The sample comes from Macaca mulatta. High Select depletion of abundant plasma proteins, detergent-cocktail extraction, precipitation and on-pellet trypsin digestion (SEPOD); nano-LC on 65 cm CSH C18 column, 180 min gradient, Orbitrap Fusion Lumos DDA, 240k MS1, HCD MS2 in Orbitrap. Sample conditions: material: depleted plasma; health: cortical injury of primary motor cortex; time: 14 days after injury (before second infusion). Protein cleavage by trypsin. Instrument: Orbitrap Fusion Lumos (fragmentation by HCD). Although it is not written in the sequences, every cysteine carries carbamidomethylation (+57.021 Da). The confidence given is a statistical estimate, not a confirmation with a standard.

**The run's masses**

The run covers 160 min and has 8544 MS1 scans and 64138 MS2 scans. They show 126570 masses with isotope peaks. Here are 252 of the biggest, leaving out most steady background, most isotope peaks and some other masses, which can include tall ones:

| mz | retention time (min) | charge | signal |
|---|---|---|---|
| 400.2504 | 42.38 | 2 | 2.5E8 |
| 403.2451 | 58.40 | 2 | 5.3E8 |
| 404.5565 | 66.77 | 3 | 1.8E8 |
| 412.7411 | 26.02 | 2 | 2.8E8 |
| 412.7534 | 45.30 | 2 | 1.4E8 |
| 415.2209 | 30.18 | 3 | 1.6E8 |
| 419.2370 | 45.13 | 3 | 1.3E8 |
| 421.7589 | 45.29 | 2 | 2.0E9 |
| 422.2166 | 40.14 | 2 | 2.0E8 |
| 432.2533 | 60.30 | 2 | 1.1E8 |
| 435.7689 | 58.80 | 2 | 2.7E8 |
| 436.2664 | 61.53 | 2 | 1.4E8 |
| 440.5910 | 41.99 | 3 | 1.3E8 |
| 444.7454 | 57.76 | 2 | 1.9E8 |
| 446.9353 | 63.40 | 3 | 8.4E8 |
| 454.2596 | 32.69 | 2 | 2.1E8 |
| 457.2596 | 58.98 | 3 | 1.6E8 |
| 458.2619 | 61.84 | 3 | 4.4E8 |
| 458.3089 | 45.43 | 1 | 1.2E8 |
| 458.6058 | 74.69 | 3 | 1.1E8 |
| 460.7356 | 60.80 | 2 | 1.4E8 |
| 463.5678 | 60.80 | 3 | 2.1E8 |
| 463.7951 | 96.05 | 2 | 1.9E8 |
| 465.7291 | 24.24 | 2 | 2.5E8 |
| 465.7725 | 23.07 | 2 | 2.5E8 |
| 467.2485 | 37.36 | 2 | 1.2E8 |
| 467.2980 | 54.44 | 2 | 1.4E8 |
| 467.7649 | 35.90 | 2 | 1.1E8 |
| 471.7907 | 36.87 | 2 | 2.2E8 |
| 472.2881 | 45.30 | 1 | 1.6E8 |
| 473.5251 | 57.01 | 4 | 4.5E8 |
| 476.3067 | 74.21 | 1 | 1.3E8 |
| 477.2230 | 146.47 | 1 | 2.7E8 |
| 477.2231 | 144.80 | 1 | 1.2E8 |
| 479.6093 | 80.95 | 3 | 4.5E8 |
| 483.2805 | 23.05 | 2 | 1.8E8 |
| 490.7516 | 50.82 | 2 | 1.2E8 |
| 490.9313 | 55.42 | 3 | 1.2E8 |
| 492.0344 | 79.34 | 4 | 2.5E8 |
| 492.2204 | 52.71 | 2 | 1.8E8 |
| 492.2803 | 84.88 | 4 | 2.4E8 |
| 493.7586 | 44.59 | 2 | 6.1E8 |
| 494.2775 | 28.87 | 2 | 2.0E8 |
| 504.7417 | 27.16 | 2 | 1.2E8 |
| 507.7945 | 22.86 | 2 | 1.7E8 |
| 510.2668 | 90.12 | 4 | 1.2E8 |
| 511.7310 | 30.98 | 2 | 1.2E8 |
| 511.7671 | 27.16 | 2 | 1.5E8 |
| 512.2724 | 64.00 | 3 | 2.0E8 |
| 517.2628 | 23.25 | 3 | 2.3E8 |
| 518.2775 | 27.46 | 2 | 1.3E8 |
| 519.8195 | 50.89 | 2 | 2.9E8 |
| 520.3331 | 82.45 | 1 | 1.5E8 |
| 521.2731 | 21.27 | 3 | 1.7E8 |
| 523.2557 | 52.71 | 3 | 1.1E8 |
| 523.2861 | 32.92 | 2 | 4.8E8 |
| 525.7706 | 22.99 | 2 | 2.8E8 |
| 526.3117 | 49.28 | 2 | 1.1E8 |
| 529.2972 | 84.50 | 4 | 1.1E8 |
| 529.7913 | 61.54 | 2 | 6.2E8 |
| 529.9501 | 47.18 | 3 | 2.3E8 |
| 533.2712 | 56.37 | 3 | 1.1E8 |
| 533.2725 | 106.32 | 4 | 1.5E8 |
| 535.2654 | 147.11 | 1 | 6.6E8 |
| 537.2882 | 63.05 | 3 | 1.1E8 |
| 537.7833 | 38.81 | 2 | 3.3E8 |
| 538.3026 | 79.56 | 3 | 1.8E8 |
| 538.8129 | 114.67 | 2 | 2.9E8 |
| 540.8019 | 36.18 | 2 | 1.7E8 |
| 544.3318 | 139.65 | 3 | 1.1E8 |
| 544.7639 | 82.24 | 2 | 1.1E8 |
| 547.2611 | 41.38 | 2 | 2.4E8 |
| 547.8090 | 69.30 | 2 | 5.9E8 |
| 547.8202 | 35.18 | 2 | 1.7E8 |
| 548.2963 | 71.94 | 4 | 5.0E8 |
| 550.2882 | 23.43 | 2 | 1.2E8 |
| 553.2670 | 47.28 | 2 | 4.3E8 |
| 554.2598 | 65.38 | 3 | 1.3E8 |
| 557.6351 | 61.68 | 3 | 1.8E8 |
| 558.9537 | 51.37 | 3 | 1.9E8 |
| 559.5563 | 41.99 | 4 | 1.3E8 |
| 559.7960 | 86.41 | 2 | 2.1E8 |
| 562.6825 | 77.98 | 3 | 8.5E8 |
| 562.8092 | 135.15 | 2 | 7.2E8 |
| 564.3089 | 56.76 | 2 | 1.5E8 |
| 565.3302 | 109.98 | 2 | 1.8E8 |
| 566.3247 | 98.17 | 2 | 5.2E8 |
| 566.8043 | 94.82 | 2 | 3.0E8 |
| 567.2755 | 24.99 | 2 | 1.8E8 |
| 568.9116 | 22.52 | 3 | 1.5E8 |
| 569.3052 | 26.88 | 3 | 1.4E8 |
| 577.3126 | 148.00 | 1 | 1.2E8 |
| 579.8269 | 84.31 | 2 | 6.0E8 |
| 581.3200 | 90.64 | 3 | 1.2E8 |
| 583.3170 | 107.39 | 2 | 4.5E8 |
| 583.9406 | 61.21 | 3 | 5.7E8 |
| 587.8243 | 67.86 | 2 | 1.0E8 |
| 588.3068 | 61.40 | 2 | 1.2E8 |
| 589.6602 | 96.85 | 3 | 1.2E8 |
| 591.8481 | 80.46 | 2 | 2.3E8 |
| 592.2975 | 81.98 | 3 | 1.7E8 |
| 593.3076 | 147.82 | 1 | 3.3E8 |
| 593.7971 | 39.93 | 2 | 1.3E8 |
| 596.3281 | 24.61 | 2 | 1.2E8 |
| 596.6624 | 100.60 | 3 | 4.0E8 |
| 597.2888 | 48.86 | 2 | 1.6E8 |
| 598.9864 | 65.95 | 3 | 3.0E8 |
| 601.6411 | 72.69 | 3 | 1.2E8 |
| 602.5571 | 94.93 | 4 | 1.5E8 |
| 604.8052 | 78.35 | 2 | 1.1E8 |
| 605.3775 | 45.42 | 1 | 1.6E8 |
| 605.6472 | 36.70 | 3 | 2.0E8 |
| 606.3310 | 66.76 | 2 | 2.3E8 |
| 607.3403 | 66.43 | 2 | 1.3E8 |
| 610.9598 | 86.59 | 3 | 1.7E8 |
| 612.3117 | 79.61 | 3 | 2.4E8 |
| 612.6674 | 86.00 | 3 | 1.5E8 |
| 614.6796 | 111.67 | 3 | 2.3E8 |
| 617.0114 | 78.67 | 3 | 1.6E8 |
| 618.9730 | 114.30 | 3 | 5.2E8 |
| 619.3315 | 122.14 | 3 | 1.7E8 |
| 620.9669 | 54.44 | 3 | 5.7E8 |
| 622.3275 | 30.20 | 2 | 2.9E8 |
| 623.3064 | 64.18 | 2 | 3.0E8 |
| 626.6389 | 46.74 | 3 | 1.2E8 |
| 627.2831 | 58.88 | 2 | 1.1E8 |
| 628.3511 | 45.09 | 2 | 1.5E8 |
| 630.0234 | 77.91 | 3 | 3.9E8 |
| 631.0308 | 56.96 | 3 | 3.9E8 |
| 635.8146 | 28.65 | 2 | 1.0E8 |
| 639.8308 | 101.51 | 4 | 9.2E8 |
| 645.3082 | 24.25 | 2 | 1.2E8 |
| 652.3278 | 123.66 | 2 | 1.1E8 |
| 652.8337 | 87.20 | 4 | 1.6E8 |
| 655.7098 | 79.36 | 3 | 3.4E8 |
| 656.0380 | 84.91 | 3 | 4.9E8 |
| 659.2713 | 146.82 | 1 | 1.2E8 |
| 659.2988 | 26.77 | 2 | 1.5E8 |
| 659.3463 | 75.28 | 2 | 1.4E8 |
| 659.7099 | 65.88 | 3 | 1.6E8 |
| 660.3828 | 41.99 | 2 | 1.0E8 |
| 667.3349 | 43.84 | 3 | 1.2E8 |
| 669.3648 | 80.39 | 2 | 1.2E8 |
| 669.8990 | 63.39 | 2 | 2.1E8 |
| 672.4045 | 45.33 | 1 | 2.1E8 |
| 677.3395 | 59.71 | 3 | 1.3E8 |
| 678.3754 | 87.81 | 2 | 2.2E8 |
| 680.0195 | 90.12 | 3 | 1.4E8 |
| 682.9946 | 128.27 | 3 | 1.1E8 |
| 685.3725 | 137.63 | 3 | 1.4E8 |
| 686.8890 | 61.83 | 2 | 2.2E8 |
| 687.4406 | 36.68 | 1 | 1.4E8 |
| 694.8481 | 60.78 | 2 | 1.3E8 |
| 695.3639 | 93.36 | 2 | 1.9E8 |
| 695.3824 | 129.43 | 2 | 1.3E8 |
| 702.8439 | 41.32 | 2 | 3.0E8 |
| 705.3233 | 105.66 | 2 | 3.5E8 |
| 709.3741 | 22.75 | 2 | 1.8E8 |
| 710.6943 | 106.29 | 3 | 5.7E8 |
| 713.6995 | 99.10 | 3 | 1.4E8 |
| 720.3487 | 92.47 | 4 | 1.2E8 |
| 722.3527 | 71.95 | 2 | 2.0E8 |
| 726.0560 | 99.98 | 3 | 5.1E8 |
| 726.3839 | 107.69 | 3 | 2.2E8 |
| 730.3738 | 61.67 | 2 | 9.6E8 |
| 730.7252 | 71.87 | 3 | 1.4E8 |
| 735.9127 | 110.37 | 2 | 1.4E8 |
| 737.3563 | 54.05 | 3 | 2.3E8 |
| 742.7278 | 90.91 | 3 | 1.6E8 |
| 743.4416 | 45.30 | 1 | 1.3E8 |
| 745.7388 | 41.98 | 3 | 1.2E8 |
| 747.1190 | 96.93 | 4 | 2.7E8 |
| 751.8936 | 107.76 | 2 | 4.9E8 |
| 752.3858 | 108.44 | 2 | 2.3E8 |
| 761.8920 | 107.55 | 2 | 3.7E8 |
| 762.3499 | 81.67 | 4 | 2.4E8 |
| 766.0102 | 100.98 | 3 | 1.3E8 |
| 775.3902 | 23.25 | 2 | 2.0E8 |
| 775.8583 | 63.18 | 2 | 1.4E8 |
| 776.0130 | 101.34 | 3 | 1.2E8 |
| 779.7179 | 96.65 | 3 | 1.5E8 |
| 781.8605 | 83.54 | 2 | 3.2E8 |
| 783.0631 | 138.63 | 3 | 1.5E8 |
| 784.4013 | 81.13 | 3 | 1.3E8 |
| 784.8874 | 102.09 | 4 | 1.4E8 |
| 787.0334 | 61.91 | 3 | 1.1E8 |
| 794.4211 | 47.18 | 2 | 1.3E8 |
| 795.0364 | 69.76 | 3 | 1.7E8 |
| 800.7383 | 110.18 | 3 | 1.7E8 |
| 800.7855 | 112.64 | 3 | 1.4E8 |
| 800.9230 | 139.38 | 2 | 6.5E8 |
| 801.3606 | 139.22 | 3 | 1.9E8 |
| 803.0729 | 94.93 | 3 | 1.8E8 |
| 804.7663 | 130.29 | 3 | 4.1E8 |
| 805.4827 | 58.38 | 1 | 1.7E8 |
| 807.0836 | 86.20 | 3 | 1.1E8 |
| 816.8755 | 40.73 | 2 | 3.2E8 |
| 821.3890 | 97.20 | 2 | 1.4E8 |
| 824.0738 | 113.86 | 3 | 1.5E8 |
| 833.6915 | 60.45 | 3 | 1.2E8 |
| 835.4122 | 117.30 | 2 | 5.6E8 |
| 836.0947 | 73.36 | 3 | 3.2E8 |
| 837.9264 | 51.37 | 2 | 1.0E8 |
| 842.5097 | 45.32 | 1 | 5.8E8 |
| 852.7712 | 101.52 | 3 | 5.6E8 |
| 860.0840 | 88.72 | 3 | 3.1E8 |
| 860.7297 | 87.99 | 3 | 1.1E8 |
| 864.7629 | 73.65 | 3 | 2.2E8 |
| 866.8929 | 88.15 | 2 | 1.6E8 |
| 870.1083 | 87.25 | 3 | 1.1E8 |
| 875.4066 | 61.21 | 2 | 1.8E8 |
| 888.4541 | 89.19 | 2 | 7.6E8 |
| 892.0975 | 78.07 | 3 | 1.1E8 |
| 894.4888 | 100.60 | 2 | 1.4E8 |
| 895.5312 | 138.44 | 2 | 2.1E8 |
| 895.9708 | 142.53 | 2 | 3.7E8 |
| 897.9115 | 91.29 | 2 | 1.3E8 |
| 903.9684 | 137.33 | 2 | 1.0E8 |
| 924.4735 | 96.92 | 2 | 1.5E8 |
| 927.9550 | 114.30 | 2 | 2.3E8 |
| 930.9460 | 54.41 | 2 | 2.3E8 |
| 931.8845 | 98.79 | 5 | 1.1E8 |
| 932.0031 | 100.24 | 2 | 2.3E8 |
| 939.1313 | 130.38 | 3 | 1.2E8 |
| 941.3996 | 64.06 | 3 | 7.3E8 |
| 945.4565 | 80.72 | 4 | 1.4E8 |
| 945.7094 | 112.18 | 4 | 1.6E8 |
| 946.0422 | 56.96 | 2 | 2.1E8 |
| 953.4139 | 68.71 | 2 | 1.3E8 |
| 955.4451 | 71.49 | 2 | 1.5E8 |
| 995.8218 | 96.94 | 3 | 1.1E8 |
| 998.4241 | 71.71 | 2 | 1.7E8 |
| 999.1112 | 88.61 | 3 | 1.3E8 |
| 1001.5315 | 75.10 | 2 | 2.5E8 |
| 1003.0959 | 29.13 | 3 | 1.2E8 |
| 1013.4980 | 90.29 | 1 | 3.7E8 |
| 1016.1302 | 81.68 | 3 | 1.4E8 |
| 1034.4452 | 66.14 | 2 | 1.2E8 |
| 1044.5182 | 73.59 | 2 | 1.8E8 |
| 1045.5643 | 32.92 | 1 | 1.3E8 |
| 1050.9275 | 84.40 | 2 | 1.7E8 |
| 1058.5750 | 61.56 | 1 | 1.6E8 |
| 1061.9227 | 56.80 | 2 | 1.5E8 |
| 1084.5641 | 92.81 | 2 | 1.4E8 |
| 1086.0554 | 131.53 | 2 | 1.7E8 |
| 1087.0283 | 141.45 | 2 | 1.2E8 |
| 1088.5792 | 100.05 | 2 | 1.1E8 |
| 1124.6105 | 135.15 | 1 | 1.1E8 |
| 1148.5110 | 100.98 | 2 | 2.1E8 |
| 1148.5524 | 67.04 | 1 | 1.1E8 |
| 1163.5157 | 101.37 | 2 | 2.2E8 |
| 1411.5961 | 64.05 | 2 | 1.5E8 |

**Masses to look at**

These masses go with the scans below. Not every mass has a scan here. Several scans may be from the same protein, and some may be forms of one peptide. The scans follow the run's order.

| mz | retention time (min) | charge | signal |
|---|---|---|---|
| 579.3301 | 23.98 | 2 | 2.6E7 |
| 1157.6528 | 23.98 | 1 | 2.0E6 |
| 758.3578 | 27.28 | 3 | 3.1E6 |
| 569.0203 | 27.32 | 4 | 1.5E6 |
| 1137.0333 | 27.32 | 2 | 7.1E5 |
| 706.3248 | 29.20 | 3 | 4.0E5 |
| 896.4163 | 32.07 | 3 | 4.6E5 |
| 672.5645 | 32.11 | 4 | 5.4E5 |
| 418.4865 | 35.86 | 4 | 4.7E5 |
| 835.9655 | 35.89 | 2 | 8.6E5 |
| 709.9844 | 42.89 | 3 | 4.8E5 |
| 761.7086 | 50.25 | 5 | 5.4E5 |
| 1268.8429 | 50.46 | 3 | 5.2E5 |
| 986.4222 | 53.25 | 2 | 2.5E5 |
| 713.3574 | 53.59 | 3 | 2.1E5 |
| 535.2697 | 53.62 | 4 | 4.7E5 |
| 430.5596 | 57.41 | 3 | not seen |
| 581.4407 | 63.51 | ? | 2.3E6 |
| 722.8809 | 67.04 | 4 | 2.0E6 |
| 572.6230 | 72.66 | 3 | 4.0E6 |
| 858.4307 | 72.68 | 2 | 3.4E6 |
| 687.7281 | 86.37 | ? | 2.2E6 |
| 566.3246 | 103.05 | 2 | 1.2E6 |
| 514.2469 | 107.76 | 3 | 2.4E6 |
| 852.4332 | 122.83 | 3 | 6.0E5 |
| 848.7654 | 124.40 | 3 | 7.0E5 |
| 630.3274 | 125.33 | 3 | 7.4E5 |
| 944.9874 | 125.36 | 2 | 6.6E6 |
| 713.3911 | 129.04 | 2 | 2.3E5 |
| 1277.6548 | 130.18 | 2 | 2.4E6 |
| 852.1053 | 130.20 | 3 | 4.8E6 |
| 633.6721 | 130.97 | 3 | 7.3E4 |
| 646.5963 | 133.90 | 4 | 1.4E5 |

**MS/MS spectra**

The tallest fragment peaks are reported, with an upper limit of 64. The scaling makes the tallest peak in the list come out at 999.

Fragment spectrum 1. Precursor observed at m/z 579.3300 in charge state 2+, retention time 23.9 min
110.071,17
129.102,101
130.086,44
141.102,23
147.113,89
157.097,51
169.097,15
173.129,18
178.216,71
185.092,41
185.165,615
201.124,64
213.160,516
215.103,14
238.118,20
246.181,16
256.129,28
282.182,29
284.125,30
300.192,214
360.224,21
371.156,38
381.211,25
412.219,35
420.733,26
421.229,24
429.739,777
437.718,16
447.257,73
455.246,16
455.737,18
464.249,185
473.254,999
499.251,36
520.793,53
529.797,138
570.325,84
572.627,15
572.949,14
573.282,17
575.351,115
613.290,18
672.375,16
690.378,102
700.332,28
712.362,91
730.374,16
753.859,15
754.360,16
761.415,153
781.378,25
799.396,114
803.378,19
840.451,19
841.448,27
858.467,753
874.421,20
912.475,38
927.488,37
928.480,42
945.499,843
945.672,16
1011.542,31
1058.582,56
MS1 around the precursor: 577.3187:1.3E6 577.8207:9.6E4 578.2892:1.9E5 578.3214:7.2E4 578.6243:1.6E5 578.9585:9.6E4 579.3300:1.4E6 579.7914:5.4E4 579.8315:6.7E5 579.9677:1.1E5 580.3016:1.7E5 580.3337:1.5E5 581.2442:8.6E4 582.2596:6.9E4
Peak identities: y(1) +K 147.113; y(2) +V 246.181; y(3) +N 360.224; y(4) +S 447.257; y(5) +K 575.351; y(6) +D 690.378; y(7) +A 761.415; y(7) 2+ 381.211; y(8) +P 858.467; y(8) 2+ 429.739; y(9) +S 945.499; y(9) 2+ 473.254; y(10) +L 1058.582; y(10) 2+ 529.797; b(2) +VL 213.160; b(3) +S 300.192; b(9) 912.475; b(10) +V 1011.542; y(1)-H2O 129.102; y(1)-NH3 130.086; y(8)-H2O 840.451; y(8)-NH3 841.448; y(8)-H2O 2+ 420.733; y(9)-H2O 927.488; y(9)-NH3 928.480; y(9)-H2O 2+ 464.249; y(10)-H2O 2+ 520.793; b(3)-H2O 282.182; a(2) 185.165; p-H2O 2+ 570.325; int. PA-CO 141.102; int. SP-CO 157.097; int. PA 169.097; int. LS-CO 173.129; int. SP 185.092; int. LS 201.124; int. SPA-H2O 238.118; int. SPA 256.129; int. PAD 284.125; int. SPAD 371.156; int. PADK 412.219; int. PADKS 499.251; int. PADKSN 613.290
Possible peptides:
* VLSPADKSNVK (confident, 99%)
Source protein: Hemoglobin subunit alpha (HBA, P63108) (or a close relative)

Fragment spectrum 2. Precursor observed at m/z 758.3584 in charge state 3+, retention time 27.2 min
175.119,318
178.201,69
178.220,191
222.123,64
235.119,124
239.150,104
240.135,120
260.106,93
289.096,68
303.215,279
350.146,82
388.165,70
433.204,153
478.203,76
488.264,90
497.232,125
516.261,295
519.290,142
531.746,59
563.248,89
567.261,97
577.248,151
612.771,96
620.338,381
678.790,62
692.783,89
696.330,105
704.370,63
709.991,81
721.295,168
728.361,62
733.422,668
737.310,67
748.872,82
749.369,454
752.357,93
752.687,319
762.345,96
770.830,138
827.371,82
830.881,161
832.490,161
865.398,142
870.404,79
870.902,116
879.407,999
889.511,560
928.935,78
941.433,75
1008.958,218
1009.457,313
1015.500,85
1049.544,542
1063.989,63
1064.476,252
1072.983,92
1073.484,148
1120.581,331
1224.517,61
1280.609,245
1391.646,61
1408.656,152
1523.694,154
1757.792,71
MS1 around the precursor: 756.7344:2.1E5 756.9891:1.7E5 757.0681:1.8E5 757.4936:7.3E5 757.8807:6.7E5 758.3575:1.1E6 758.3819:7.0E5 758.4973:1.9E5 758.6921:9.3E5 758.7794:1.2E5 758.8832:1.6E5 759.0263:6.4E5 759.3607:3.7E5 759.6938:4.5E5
Peak identities: y(1) +R 175.119; y(2) +K 303.215; y(4) +SE 519.290; y(5) +T 620.338; y(6) +L 733.422; y(7) +V 832.490; y(8) +G 889.511; y(9) +C 1049.544; y(10) +A 1120.581; y(11) +C 1280.609; y(12) +Q 1408.656; y(13) +D 1523.694; y(13) 2+ 762.345; y(14) 2+ +H 830.881; y(15) +P 1757.792; y(15) 2+ 879.407; y(16) 2+ +V 928.935; y(17) 2+ +C 1008.958; y(18) 2+ +Q 1072.983; b(4) 516.261; b(7) +PHD 865.398; b(7) 2+ 433.204; b(8) 2+ +Q 497.232; b(9) 2+ +C 577.248; b(10) +A 1224.517; b(10) 2+ 612.771; b(11) 2+ +C 692.783; b(12) 2+ +G 721.295; b(13) 2+ +V 770.830; b(14) 2+ +L 827.371; y(12)-NH3 1391.646; y(12)-NH3 2+ 696.330; y(15)-H2O 2+ 870.404; y(15)-NH3 2+ 870.902; y(18)-H2O 2+ 1063.989; y(18)-NH3 2+ 1064.476; b(2)-H2O 239.150; b(2)-NH3 240.135; a(4) 488.264; p-H2O 3+ 752.357; p-NH3 3+ 752.687; int. PH 235.119; int. CV 260.106; int. QC 289.096; int. PHD 350.146; int. QCV 388.165; int. PHDQ 478.203; y(17) 2+ iso1 1009.457; y(18) 2+ iso1 1073.484
Possible peptides:
* KQCVPHDQCACGVLTSEKR (confident, 99%)
Source protein: Vitamin K-dependent protein Z (EGK_09477, G7NJN3)

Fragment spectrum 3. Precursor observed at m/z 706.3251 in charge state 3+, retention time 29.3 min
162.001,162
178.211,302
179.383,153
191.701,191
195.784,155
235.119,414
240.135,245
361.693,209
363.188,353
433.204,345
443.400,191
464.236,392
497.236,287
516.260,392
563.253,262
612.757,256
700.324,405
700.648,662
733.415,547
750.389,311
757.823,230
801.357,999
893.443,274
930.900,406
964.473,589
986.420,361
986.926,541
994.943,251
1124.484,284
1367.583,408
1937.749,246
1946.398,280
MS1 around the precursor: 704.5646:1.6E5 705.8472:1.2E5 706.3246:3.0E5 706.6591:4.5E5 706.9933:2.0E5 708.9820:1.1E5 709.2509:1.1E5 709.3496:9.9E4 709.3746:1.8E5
Against scan 2, this peptide measures about 156.10 Da lighter. The peaks in common include scan 2's b(4), b(7) 2+, b(8) 2+ and b(10) 2+. Shifted by that mass: that scan's y(4) to 363.188 (y(3) here), y(5) to 464.236 (y(4) here), y(8) to 733.415 (y(7) here), y(9) to 893.443 (y(8) here), y(10) to 964.473 (y(9) here).
Peak identities: y(3) +SEK 363.188; y(4) +T 464.236; y(7) +GVL 733.415; y(8) +C 893.443; y(9) +A 964.473; y(12) +DQC 1367.583; y(14) 2+ +PH 801.357; y(16) 2+ +CV 930.900; y(17) 2+ +Q 994.943; b(4) 516.260; b(7) 2+ +PHD 433.204; b(8) 2+ +Q 497.236; b(10) 2+ +CA 612.757; y(17)-NH3 2+ 986.420; b(2)-NH3 240.135; p-H2O 3+ 700.324; p-NH3 3+ 700.648; int. PH 235.119; y(17)-NH3 2+ iso1 986.926
Possible peptides:
* KQCVPHDQCACGVLTSEK (confident, 99%)
Source protein: Vitamin K-dependent protein Z (EGK_09477, G7NJN3)

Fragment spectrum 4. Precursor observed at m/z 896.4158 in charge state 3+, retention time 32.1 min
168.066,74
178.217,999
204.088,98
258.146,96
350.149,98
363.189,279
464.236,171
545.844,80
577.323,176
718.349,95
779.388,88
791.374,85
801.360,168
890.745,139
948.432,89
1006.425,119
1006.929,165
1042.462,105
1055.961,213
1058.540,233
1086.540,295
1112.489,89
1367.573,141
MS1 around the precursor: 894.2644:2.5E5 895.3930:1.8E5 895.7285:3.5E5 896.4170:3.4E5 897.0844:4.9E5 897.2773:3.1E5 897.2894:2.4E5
Against scan 3, the neutral mass is about 570.27 Da heavier. Shared peaks include scan 3's y(3), y(4), y(12) and y(14) 2+. Moved by the same mass, divided by the ion's charge: that scan's b(4) to 1086.540 (b(9) here), b(7) 2+ to 718.349 (b(12) 2+ here).
Peak identities: y(3) +SEK 363.189; y(4) +T 464.236; y(5) +L 577.323; y(12) 1367.573; y(14) 2+ +PH 801.360; b(9) 1086.540; b(12) 2+ +PHD 718.349; b(17) 2+ 1006.425; b(18) 2+ +V 1055.961; b(19) 2+ +L 1112.489; y(2)-H2O 258.146; a(9) 1058.540; p-NH3 3+ 890.745; int. PHD 350.149; b(17) 2+ iso1 1006.929
Possible peptides:
* LGEDRKQCVPHDQCACGVLTSEK (fairly confident, 90%)
Source protein: Vitamin K-dependent protein Z (EGK_09477, G7NJN3)

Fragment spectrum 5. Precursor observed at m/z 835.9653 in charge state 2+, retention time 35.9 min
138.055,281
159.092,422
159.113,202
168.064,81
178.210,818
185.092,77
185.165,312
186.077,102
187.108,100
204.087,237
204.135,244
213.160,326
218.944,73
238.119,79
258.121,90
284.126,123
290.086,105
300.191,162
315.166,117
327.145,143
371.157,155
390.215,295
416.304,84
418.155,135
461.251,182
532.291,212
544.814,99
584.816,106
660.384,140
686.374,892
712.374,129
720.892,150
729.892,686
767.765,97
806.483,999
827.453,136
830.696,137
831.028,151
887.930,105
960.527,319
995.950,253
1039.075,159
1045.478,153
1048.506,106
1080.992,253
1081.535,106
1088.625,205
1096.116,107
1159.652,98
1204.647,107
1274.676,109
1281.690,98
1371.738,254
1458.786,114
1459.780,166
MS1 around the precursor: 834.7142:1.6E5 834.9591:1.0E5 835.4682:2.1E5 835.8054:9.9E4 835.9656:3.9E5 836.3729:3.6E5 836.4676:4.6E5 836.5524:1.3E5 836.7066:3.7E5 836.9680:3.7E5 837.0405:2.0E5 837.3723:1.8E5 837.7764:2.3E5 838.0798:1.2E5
Relative to scan 1, this peptide measures about 513.27 Da heavier. The peaks in common include scan 1's b(2) and b(3). Moved by the same mass: scan 1's y(1) to 660.384 (y(6) here), y(4) to 960.527 (y(9) here), y(5) to 1088.625 (y(10) here), y(7) to 1274.676 (y(12) here), y(8) to 1371.738 (y(13) here).
Peak identities: y(2) +GK 204.135; y(3) +W 390.215; y(4) +A 461.251; y(5) +A 532.291; y(6) +K 660.384; y(9) +SNV 960.527; y(10) +K 1088.625; y(10) 2+ 544.814; y(12) +AD 1274.676; y(13) +P 1371.738; y(13) 2+ 686.374; y(14) +S 1458.786; y(14) 2+ 729.892; b(2) +VL 213.160; b(3) +S 300.191; y(2)-NH3 187.108; y(14)-H2O 2+ 720.892; a(2) 185.165; p-NH3 2+ 827.453; int. SP 185.092; int. PAD 284.126; int. ADK 315.166; int. SPAD 371.157; Imm-W 159.092; y(14) iso1 1459.780
Possible peptides:
* VLSPADKSNVKAAWGK (confident, 99%)
Source protein: Hemoglobin subunit alpha (HBA, P63108) (or a close relative)

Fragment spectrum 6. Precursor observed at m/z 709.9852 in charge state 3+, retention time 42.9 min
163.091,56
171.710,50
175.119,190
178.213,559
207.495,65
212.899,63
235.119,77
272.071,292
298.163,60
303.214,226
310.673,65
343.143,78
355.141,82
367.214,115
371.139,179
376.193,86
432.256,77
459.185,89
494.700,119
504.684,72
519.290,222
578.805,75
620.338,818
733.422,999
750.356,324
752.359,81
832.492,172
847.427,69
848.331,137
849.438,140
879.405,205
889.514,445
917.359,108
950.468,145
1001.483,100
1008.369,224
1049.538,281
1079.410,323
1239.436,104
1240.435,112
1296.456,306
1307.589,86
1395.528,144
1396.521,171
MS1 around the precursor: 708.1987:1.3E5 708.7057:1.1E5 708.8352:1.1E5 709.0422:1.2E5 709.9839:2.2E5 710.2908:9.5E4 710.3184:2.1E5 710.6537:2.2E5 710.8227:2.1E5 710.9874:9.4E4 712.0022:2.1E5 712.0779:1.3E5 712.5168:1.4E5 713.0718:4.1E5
Relative to scan 2, the neutral mass is about 145.12 Da lighter. Recurring here: that scan's y(2), y(4), y(5), y(6), y(7), y(8), y(9) and y(15) 2+. Shifted by that mass, divided by the ion's charge: that scan's b(4) to 371.139 (b(3) here), b(9) 2+ to 504.684 (b(8) 2+ here), b(10) to 1079.410 (b(9) here).
Peak identities: y(1) +R 175.119; y(2) +K 303.214; y(3) +E 432.256; y(4) +S 519.290; y(5) +T 620.338; y(5) 2+ 310.673; y(6) +L 733.422; y(6) 2+ 367.214; y(7) +V 832.492; y(8) +G 889.514; y(9) +C 1049.538; y(15) 2+ 879.405; b(2) +(-17.03)-QC 272.071; b(3) +V 371.139; b(7) 848.331; b(8) +C 1008.369; b(8) 2+ 504.684; b(9) +A 1079.410; b(10) +C 1239.436; b(11) +G 1296.456; b(12) +V 1395.528; a(3) 343.143; int. PH 235.119; b(10) iso1 1240.435; b(12) iso1 1396.521
Possible peptides:
* (-17.03)-QCVPHDQCACGVLTSEKR (confident, 99%)
Source protein: Vitamin K-dependent protein Z (EGK_09477, G7NJN3)

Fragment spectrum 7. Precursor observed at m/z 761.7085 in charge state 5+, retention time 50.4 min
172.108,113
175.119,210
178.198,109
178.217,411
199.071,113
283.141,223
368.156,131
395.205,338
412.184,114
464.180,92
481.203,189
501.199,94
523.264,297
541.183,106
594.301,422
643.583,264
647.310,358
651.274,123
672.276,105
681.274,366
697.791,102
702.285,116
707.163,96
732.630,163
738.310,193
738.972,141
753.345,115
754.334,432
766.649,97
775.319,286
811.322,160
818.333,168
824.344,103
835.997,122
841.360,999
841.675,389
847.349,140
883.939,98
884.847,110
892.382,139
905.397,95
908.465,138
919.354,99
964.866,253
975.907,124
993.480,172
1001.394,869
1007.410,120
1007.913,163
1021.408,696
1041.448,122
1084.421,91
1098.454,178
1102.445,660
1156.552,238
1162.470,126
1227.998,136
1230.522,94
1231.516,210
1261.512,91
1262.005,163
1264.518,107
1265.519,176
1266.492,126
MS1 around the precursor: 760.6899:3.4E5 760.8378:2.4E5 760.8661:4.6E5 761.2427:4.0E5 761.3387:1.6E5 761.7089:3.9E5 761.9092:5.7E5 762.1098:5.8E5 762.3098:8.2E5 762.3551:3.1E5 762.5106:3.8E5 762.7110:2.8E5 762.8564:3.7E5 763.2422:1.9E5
Peak identities: y(1) +R 175.119; y(3) +GY 395.205; y(4) +Q 523.264; y(5) +A 594.301; y(6) +C 754.334; y(7) +S 841.360; y(8) +C 1001.394; y(8) 2+ 501.199; y(9) +T 1102.445; y(10) +Y 1265.519; b(4) 541.183; b(13) 2+ 811.322; b(14) 2+ +F 884.847; b(15) 2+ +C 964.866; b(15) 3+ 643.583; b(16) 2+ +L 1021.408; b(16) 3+ 681.274; b(18) 2+ +PG 1098.454; b(18) 3+ 732.630; b(19) 2+ +Q 1162.470; b(19) 3+ 775.319; b(20) 3+ +E 818.333; b(21) 3+ +S 847.349; y(7)-NH3 824.344; y(7)-H2O 2+ 412.184; y(9)-H2O 1084.421; b(8)-NH3 1007.410; b(21)-H2O 2+ 1261.512; b(21)-NH3 2+ 1262.005; int. PGQ 283.141
Possible peptides:
* NECHPERTDGCQHFCLPGQESYTCSCAQGYR (confident, 99%)
Source protein: Vitamin K-dependent protein Z (EGK_09477, G7NJN3)

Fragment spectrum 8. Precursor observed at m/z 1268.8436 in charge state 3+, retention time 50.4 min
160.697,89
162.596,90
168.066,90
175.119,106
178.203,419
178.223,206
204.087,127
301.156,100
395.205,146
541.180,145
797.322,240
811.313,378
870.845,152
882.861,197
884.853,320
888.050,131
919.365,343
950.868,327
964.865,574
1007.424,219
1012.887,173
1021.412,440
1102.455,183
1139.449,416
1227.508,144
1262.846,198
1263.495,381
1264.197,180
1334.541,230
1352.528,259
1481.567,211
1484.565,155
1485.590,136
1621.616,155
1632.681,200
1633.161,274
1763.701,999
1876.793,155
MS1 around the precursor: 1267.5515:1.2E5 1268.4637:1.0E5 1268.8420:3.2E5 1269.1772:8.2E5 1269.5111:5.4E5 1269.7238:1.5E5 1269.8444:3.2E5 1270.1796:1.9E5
The same neutral mass as scan 7, in a different charge state and at about the same time. Recurring here: scan 7's b(4), b(13) 2+, b(14) 2+, b(15) 2+, b(16) 2+, y(1), y(3) and y(9).
Peak identities: y(1) +R 175.119; y(3) +GY 395.205; y(9) 1102.455; y(11) +SY 1352.528; y(12) +E 1481.567; y(15) +PGQ 1763.701; y(16) +L 1876.793; y(27) 2+ 1632.681; b(4) 541.180; b(9) 1139.449; b(12) +GCQ 1484.565; b(13) +H 1621.616; b(13) 2+ 811.313; b(14) 2+ +F 884.853; b(15) 2+ +C 964.865; b(16) 2+ +L 1021.412; y(11)-H2O 1334.541; b(16)-NH3 2+ 1012.887; p-H2O 3+ 1262.846
Possible peptides:
* NECHPERTDGCQHFCLPGQESYTCSCAQGYR (fairly confident, 90%)
Source protein: Vitamin K-dependent protein Z (EGK_09477, G7NJN3)

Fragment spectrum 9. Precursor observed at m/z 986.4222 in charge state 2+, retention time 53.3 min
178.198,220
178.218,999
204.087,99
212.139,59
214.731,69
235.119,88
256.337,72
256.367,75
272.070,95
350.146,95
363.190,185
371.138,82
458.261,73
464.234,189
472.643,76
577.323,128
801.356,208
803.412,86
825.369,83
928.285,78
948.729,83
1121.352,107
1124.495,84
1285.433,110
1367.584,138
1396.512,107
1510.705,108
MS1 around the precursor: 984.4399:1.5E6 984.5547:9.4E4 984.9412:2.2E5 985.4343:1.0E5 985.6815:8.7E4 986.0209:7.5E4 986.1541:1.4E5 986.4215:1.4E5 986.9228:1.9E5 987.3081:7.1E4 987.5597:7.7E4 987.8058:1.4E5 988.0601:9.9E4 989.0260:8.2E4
Against scan 6, this peptide measures about 156.10 Da lighter. Shared peaks include that scan's b(2) and b(3). Moved by the same mass, divided by the ion's charge: scan 6's y(4) to 363.190 (y(3) here), y(5) to 464.234 (y(4) here), y(6) to 577.323 (y(5) here), y(15) 2+ to 801.356 (y(14) 2+ here).
Peak identities: y(3) +SEK 363.190; y(4) +T 464.234; y(5) +L 577.323; y(10) 1124.495; y(12) +DQ 1367.584; y(14) 2+ +PH 801.356; b(2) +(-17.03)-QC 272.070; b(3) +V 371.138; int. PHD 350.146
Possible peptides:
* (-17.03)-QCVPHDQCACGVLTSEK (fairly confident, 90%)
Source protein: Vitamin K-dependent protein Z (EGK_09477, G7NJN3)

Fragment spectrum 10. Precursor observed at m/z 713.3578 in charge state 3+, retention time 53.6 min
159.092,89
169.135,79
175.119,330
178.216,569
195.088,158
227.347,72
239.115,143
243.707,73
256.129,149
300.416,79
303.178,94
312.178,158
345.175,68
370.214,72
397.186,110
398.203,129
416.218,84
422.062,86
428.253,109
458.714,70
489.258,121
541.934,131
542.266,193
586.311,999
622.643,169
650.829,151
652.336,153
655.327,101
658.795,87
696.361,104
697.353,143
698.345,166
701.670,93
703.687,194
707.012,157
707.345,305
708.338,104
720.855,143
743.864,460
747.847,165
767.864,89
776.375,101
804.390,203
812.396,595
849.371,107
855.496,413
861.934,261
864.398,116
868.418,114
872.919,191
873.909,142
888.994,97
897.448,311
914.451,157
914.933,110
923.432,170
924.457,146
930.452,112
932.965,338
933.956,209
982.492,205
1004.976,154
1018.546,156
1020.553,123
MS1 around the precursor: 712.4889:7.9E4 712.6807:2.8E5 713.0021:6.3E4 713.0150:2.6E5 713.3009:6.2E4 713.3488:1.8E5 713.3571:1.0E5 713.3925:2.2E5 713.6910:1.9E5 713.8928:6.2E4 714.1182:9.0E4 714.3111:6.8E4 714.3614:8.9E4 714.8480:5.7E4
Peak identities: y(1) +R 175.119; y(2) +H 312.178; y(11) 2+ 650.829; y(12) 2+ +W 743.864; y(13) 2+ +H 812.396; y(14) 2+ +V 861.934; y(15) 2+ +A 897.448; y(16) 2+ +A 932.965; b(4) 345.175; b(5) +A 416.218; b(7) +VH 652.336; b(14) 2+ 720.855; b(18) 2+ 982.492; y(16)-NH3 2+ 924.457; b(3)-H2O 256.129; b(5)-H2O 398.203; p-H2O 3+ 707.345; Imm-W 159.092
Possible peptides:
* SSVAAVHWMEGSVVTREHR (confident, 99%)
Source protein: Vitamin K-dependent protein Z (EGK_09477, G7NJN3)

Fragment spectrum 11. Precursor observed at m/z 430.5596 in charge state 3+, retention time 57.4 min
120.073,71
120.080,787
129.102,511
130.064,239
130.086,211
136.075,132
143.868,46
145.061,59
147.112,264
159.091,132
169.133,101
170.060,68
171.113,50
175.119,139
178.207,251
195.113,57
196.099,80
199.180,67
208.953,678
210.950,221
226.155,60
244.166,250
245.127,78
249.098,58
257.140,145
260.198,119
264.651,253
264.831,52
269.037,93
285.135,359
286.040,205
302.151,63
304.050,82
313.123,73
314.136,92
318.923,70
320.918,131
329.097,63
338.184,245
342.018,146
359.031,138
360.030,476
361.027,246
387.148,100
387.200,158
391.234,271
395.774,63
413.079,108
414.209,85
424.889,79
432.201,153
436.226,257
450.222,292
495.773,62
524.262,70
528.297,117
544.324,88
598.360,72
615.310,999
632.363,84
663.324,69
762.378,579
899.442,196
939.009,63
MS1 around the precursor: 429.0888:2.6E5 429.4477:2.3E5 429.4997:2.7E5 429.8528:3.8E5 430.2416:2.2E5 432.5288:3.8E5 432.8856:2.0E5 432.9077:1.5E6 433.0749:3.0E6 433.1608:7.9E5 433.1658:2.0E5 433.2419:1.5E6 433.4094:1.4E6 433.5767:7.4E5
Peak identities: y(1) +K 147.112; y(2) +P 244.166; y(3) +F 391.234; y(4) +H 528.297; y(4) 2+ 264.651; y(5) 2+ +F 338.184; b(3) +TRE 387.200; b(5) +LD 615.310; b(6) +F 762.378; b(7) +H 899.442; b(7) 2+ 450.222; y(1)-H2O 129.102; y(1)-NH3 130.086; y(2)-H2O 226.155; p-NH3 3+ 424.889; int. FP 245.127; int. FH-CO 257.140; int. FH 285.135; int. FHF 432.201; Imm-F 120.080
Possible peptides:
* TRELDFHFPK (confident, 99%)
Source protein: Serpin domain-containing protein (EGK_18507, G7MW31)

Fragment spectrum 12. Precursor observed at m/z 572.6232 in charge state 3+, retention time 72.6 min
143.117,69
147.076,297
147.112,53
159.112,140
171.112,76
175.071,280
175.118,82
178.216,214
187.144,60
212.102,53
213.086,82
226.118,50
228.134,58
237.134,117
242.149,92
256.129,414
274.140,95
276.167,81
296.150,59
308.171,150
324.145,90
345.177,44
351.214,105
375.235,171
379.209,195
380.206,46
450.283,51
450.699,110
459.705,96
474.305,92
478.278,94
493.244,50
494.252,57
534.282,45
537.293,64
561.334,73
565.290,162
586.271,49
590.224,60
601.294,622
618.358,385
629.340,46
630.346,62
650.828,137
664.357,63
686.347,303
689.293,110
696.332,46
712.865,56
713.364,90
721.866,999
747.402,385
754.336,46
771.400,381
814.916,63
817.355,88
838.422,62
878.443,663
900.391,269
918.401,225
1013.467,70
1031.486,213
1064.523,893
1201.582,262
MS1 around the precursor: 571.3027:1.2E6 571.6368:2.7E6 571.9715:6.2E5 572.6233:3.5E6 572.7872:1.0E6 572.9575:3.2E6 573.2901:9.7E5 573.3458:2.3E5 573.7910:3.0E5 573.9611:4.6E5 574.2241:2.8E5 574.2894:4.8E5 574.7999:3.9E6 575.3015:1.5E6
Against scan 10, the neutral mass is about 422.20 Da lighter. Recurring here: scan 10's b(4) and y(1). Moved by the same mass, divided by the ion's charge: scan 10's y(13) 2+ to 601.294 (y(10) 2+ here), y(14) 2+ to 650.828 (y(11) 2+ here), y(15) 2+ to 686.347 (y(12) 2+ here), y(16) 2+ to 721.866 (y(13) 2+ here).
Peak identities: y(1) +R 175.118; y(2) +T 276.167; y(3) +V 375.235; y(4) +V 474.305; y(5) +S 561.334; y(6) +G 618.358; y(7) +E 747.402; y(8) +M 878.443; y(9) +W 1064.523; y(10) +H 1201.582; y(10) 2+ 601.294; y(11) 2+ +V 650.828; y(12) 2+ +A 686.347; y(13) 2+ +A 721.866; y(14) 2+ +V 771.400; y(15) 2+ +S 814.916; b(2) +SS 175.071; b(3) +V 274.140; b(4) +A 345.177; b(8) 838.422; y(13)-H2O 2+ 712.865; b(3)-H2O 256.129; a(2) 147.076; int. VA-CO 143.117; int. VA 171.112; int. VH 237.134; int. VAA 242.149; int. HW-CO 296.150; int. AVH 308.171; int. HW 324.145; int. AAVH 379.209; int. AVHW 494.252; y(13)-H2O 2+ iso1 713.364
Possible peptides:
* SSVAAVHWMEGSVVTR (confident, 99%)
Source protein: Vitamin K-dependent protein Z (EGK_09477, G7NJN3)

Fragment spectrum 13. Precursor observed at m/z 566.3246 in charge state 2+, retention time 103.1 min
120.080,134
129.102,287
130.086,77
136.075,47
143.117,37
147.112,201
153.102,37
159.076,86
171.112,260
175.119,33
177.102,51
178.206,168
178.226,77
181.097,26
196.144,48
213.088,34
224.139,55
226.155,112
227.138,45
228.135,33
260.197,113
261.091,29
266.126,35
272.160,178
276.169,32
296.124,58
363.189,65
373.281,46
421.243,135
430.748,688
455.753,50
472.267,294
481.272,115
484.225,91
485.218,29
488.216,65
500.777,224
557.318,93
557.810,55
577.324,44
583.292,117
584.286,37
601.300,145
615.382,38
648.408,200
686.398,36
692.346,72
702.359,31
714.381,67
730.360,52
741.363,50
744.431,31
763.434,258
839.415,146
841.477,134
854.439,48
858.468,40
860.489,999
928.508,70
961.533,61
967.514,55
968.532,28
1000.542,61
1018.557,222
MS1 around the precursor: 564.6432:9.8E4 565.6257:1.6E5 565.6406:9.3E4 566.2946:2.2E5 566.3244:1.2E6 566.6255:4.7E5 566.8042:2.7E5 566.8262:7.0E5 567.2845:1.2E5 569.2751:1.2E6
Peak identities: no assignments
Possible peptides: no confident match

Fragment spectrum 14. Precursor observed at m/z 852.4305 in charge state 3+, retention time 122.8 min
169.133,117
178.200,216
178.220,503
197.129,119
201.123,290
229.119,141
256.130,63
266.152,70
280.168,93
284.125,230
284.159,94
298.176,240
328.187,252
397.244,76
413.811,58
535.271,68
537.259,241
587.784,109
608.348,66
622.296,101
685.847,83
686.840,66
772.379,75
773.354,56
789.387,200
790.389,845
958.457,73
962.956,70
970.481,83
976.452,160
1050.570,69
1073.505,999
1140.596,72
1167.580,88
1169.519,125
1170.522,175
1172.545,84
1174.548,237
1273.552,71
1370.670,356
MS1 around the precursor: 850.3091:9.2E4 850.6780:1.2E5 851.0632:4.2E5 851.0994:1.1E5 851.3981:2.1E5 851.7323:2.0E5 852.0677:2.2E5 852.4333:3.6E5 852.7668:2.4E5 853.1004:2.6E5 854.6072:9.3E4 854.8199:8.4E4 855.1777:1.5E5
Peak identities: y(4) 535.271; y(5) +S 622.296; y(7) +PA 790.389; y(9) +GQ(+0.98) 976.452; y(10) +P 1073.505; y(10) 2+ 537.259; y(11) +T 1174.548; y(11) 2+ 587.784; y(7)-H2O 772.379; y(7)-NH3 773.354; y(9)-H2O 958.457; int. LS 201.123; int. TPG 256.130; int. SPL-H2O 280.168; int. PGQ(+0.98) 284.125; int. SPL 298.176
Possible peptides:
* DVVMTQSPLSLPITPGQ(+0.98)PASISCR (fairly confident, 85%)
Source protein: IGKV2-65*01 (IGKV2-65, A0AA48SG56)

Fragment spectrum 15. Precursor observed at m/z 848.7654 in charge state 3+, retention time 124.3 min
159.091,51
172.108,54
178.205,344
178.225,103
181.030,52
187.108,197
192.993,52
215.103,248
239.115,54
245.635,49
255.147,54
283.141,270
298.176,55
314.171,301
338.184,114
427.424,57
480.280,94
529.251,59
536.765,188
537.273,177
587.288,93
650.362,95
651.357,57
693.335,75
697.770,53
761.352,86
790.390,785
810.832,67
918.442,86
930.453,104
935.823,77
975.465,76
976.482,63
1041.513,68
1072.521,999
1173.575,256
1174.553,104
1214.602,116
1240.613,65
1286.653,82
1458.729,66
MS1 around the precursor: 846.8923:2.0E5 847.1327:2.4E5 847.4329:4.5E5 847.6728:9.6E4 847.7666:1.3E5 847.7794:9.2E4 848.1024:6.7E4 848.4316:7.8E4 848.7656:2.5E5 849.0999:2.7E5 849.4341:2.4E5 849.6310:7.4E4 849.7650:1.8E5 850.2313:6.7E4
Peak identities: y(6) 693.335; y(7) +P 790.390; y(8) +Q 918.442; y(9) +G 975.465; b(2) +DV 215.103; a(2) 187.108; int. GQP 283.141; int. SPL 298.176
Possible peptides:
* DVAM(+15.99)TQSPLSLPVTLGQPASISCR (tentative, 60%)
Source protein: a variant or close relative of IGKV2-65*01 (IGKV2-65, A0AA48SG56), if the peptide is right

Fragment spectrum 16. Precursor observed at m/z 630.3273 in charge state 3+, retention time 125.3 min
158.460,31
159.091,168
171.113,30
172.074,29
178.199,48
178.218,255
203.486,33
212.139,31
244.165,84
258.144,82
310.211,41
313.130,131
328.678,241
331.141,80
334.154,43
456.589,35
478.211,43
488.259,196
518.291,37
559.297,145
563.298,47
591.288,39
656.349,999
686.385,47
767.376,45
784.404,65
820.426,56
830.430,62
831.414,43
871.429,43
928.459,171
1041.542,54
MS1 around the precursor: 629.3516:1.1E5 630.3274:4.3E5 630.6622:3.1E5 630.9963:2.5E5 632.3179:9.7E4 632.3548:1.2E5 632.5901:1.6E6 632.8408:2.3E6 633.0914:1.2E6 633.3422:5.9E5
Peak identities: y(5) 488.259; y(6) +A 559.297; y(7) +P 656.349; y(7) 2+ 328.678; y(8) +Q 784.404; y(9) +S 871.429; y(10) +G 928.459; y(11) +L 1041.542; b(3) +GSW 331.141; b(4) +F 478.211; b(5) +L 591.288; y(8)-NH3 767.376; b(3)-H2O 313.130; b(8)-H2O 830.430; a(5) 563.298; int. LG 171.113; int. TGV 258.144; int. WF 334.154; Imm-W 159.091
Possible peptides:
* GSWFLTGVLGSQPAGGQAR (confident, 99%)
Source protein: Vitamin K-dependent protein Z (EGK_09477, G7NJN3)

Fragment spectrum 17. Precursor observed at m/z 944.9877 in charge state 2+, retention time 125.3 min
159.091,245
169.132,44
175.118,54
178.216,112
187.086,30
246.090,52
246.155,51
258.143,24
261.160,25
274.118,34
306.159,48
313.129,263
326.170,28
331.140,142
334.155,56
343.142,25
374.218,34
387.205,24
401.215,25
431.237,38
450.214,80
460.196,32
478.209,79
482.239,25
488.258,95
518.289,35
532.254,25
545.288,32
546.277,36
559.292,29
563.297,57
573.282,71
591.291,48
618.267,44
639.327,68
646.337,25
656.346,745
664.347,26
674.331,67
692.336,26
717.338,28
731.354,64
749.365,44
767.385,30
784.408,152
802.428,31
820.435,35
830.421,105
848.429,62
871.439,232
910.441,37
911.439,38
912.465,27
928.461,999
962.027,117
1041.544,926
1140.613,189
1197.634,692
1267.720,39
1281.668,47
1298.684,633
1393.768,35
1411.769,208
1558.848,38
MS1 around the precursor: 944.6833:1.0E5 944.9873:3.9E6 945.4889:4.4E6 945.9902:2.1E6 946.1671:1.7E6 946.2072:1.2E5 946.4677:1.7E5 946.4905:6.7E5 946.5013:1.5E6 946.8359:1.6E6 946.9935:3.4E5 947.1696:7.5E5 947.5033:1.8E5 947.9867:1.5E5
Same neutral mass as scan 16, at another charge and at about the same time. Recurring here: that scan's b(5), y(5), y(6), y(7), y(8), y(9), y(10) and y(11).
Peak identities: y(1) +R 175.118; y(2) +A 246.155; y(3) +Q 374.218; y(4) +G 431.237; y(5) +G 488.258; y(6) +A 559.292; y(7) +P 656.346; y(8) +Q 784.408; y(9) +S 871.439; y(10) +G 928.461; y(11) +L 1041.544; y(12) +V 1140.613; y(13) +G 1197.634; y(14) +T 1298.684; y(15) +L 1411.769; y(16) +F 1558.848; b(3) +GSW 331.140; b(4) +F 478.209; b(5) +L 591.291; b(6) +T 692.336; b(7) +G 749.365; b(8) +V 848.429; y(7)-NH3 639.327; y(8)-NH3 767.385; y(10)-H2O 910.441; y(10)-NH3 911.439; y(14)-NH3 1281.668; y(15)-H2O 1393.768; b(3)-H2O 313.129; b(4)-H2O 460.196; b(5)-H2O 573.282; b(6)-H2O 674.331; b(7)-H2O 731.354; b(8)-H2O 830.421; a(4) 450.214; a(5) 563.297; a(6) 664.347; a(8) 820.435; int. TGV 258.143; int. FL 261.160; int. SW 274.118; int. WF-CO 306.159; int. WF 334.155; int. PAGGQA 482.239; Imm-W 159.091
Possible peptides:
* GSWFLTGVLGSQPAGGQAR (confident, 99%)
Source protein: Vitamin K-dependent protein Z (EGK_09477, G7NJN3)

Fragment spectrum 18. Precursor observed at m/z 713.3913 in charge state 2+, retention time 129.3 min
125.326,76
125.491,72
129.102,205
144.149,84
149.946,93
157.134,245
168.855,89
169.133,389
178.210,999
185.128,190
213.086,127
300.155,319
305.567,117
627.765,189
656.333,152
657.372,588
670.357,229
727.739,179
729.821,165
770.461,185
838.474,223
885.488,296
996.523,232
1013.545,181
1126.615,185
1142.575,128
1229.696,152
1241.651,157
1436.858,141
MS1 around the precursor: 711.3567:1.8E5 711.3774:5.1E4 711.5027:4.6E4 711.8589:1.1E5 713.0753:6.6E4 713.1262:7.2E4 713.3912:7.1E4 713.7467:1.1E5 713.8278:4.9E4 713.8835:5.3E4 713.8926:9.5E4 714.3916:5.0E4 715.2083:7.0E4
Peak identities: y(5) 657.372; y(6) +L 770.461; y(7) +D 885.488; y(8) +Q 1013.545; y(9) +L 1126.615; y(10) +D 1241.651; b(2) +AL 185.128; b(3) +D 300.155; b(6) +LQD 656.333; y(1)-H2O 129.102; y(8)-NH3 996.523; a(2) 157.134
Possible peptides:
* ALDLQDLPWQVK (confident, 99%)
Source protein: Vitamin K-dependent protein Z (EGK_09477, G7NJN3)

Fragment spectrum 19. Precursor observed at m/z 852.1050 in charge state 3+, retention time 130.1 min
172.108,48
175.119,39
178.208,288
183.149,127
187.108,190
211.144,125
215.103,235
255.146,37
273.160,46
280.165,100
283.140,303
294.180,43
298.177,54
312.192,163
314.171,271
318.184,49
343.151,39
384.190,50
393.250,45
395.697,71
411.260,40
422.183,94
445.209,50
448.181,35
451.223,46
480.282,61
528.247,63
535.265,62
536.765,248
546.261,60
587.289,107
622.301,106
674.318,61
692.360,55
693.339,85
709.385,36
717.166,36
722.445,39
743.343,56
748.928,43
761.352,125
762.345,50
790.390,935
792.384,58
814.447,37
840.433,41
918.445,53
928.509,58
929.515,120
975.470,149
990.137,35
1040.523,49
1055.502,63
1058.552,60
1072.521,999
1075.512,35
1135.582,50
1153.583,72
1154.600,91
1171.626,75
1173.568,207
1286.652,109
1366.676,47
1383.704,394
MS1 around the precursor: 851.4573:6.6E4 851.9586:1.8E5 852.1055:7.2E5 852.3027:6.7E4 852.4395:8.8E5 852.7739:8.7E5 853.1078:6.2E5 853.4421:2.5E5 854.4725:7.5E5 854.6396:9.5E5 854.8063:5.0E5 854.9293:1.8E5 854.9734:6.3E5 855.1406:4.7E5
Against scan 14, this peptide measures about 0.98 Da lighter. Recurring here: scan 14's y(4), y(5) and y(7). Shifted by that mass, divided by the ion's charge: that scan's y(9) to 975.470, y(10) to 1072.521, y(10) 2+ to 536.765, y(11) to 1173.568, y(11) 2+ to 587.289.
Peak identities: y(1) +R 175.119; y(3) +SC 422.183; y(4) +I 535.265; y(5) +S 622.301; y(6) +A 693.339; y(7) +P 790.390; y(7) 2+ 395.697; y(8) +Q 918.445; y(9) +G 975.470; y(10) +P 1072.521; y(10) 2+ 536.765; y(11) +T 1173.568; y(11) 2+ 587.289; y(12) +I 1286.652; y(13) +P 1383.704; y(13) 2+ 692.360; b(2) +DV 215.103; b(3) +V 314.171; b(4) +M 445.209; b(5) +T 546.261; b(6) +Q 674.318; b(7) +S 761.352; y(10)-NH3 1055.502; y(13)-NH3 1366.676; b(5)-H2O 528.247; b(7)-H2O 743.343; b(11)-H2O 1153.583; a(2) 187.108; int. PL-CO 183.149; int. PL 211.144; int. SPL-H2O 280.165; int. PGQ 283.140; int. PIT-H2O 294.180; int. SPL 298.177; int. PIT 312.192; int. TPGQ 384.190; int. PLSL 411.260
Possible peptides:
* DVVMTQSPLSLPITPGQPASISCR (confident, 99%)
Source protein: IGKV2-65*01 (IGKV2-65, A0AA48SG56)

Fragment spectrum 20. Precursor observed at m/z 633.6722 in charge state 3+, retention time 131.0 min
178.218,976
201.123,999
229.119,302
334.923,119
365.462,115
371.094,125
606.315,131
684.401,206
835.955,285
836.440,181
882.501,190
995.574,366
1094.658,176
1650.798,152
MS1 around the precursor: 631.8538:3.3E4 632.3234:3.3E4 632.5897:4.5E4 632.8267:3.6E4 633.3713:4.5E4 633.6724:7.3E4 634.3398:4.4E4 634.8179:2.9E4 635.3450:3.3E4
Peak identities: y(7) 882.501; y(8) +L 995.574; y(9) +V 1094.658; y(12) 2+ +TTA 684.401; y(15) 2+ +SSE 835.955; b(2) +DL 229.119; a(2) 201.123
Possible peptides:
* DLSSETTAVLVNHMLLR (fairly confident, 90%)
Source protein: Serpin domain-containing protein (EGK_18507, G7MW31)

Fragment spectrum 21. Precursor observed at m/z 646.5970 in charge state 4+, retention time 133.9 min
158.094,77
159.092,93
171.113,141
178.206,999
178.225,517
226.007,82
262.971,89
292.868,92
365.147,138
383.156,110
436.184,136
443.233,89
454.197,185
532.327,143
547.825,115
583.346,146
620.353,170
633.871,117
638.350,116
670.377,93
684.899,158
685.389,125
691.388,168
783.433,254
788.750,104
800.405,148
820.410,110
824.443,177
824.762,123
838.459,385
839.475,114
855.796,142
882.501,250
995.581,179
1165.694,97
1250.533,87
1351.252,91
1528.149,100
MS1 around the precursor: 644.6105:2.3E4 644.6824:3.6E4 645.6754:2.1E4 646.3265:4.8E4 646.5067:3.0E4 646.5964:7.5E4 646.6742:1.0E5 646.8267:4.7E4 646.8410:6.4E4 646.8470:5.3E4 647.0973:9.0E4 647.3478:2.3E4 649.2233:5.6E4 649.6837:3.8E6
Peak identities: y(4) 532.327; y(6) +NH 783.433; y(7) +V 882.501; y(8) +L 995.581; y(9) 2+ +V 547.825; y(10) +A 1165.694; y(10) 2+ 583.346; y(11) 2+ +T 633.871; b(2) +LG 171.113; b(7) 800.405; y(1)-NH3 158.094; Imm-W 159.092
Possible peptides:
* LGAWEKDLSSETTAVLVNHMLLR (fairly confident, 90%)
Source protein: Serpin domain-containing protein (EGK_18507, G7MW31)

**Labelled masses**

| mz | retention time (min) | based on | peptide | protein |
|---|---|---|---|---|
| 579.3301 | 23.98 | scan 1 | VLSPADKSNVK | HBA (or a close relative) |
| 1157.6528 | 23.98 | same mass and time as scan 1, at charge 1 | VLSPADKSNVK | HBA (or a close relative) |
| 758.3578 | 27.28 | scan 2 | KQCVPHDQCACGVLTSEKR | Vitamin K-dependent protein Z (G7NJN3) |
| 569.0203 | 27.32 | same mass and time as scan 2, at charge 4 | KQCVPHDQCACGVLTSEKR | Vitamin K-dependent protein Z (G7NJN3) |
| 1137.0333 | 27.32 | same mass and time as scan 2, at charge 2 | KQCVPHDQCACGVLTSEKR | Vitamin K-dependent protein Z (G7NJN3) |
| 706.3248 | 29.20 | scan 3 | KQCVPHDQCACGVLTSEK | Vitamin K-dependent protein Z (G7NJN3) |
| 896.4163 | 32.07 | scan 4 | LGEDRKQCVPHDQCACGVLTSEK | Vitamin K-dependent protein Z (G7NJN3) |
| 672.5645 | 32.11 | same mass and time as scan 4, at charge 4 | LGEDRKQCVPHDQCACGVLTSEK | Vitamin K-dependent protein Z (G7NJN3) |
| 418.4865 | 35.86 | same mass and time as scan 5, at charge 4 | VLSPADKSNVKAAWGK | HBA (or a close relative) |
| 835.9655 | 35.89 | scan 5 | VLSPADKSNVKAAWGK | HBA (or a close relative) |
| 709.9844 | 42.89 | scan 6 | (-17.03)-QCVPHDQCACGVLTSEKR | Vitamin K-dependent protein Z (G7NJN3) |
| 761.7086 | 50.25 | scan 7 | NECHPERTDGCQHFCLPGQESYTCSCAQGYR | Vitamin K-dependent protein Z (G7NJN3) |
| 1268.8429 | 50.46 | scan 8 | NECHPERTDGCQHFCLPGQESYTCSCAQGYR | Vitamin K-dependent protein Z (G7NJN3) |
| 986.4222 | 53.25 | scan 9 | (-17.03)-QCVPHDQCACGVLTSEK | Vitamin K-dependent protein Z (G7NJN3) |
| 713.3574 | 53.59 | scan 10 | SSVAAVHWMEGSVVTREHR | Vitamin K-dependent protein Z (G7NJN3) |
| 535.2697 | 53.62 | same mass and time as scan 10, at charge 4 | SSVAAVHWMEGSVVTREHR | Vitamin K-dependent protein Z (G7NJN3) |
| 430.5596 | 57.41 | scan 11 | TRELDFHFPK | Serpin domain-containing protein (G7MW31) |
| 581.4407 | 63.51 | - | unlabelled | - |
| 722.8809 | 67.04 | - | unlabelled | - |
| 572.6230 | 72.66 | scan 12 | SSVAAVHWMEGSVVTR | Vitamin K-dependent protein Z (G7NJN3) |
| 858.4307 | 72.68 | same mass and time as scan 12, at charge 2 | SSVAAVHWMEGSVVTR | Vitamin K-dependent protein Z (G7NJN3) |
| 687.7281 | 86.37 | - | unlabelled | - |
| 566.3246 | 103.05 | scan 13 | unlabelled | - |
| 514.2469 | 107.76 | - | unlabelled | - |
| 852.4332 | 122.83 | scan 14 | DVVMTQSPLSLPITPGQ(+0.98)PASISCR | IGKV2-65 |
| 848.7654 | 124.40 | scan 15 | DVAM(+15.99)TQSPLSLPVTLGQPASISCR (uncertain) | a variant or close relative of IGKV2-65, if the peptide is right |
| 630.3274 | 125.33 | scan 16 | GSWFLTGVLGSQPAGGQAR | Vitamin K-dependent protein Z (G7NJN3) |
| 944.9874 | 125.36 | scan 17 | GSWFLTGVLGSQPAGGQAR | Vitamin K-dependent protein Z (G7NJN3) |
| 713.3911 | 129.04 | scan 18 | ALDLQDLPWQVK | Vitamin K-dependent protein Z (G7NJN3) |
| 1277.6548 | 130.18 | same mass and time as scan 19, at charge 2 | DVVMTQSPLSLPITPGQPASISCR | IGKV2-65 |
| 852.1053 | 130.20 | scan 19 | DVVMTQSPLSLPITPGQPASISCR | IGKV2-65 |
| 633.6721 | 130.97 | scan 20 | DLSSETTAVLVNHMLLR | Serpin domain-containing protein (G7MW31) |
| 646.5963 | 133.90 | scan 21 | LGAWEKDLSSETTAVLVNHMLLR | Serpin domain-containing protein (G7MW31) |

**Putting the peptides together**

- Scans 1 and 5: 2 peptides of Hemoglobin subunit alpha (HBA, P63108). These scans cover residues 2-17 of its 142 residues.
- Scans 2, 3, 4, 6, 7, 8, 9, 10, 12, 16, 17 and 18: 10 peptides of Vitamin K-dependent protein Z (EGK_09477, G7NJN3). These scans cover residues 151-217 and 368-405 of its 424 residues.
- Scans 11, 20 and 21: 3 peptides of Serpin domain-containing protein (EGK_18507, G7MW31). These scans cover residues 172-194 and 284-293 of its 307 residues.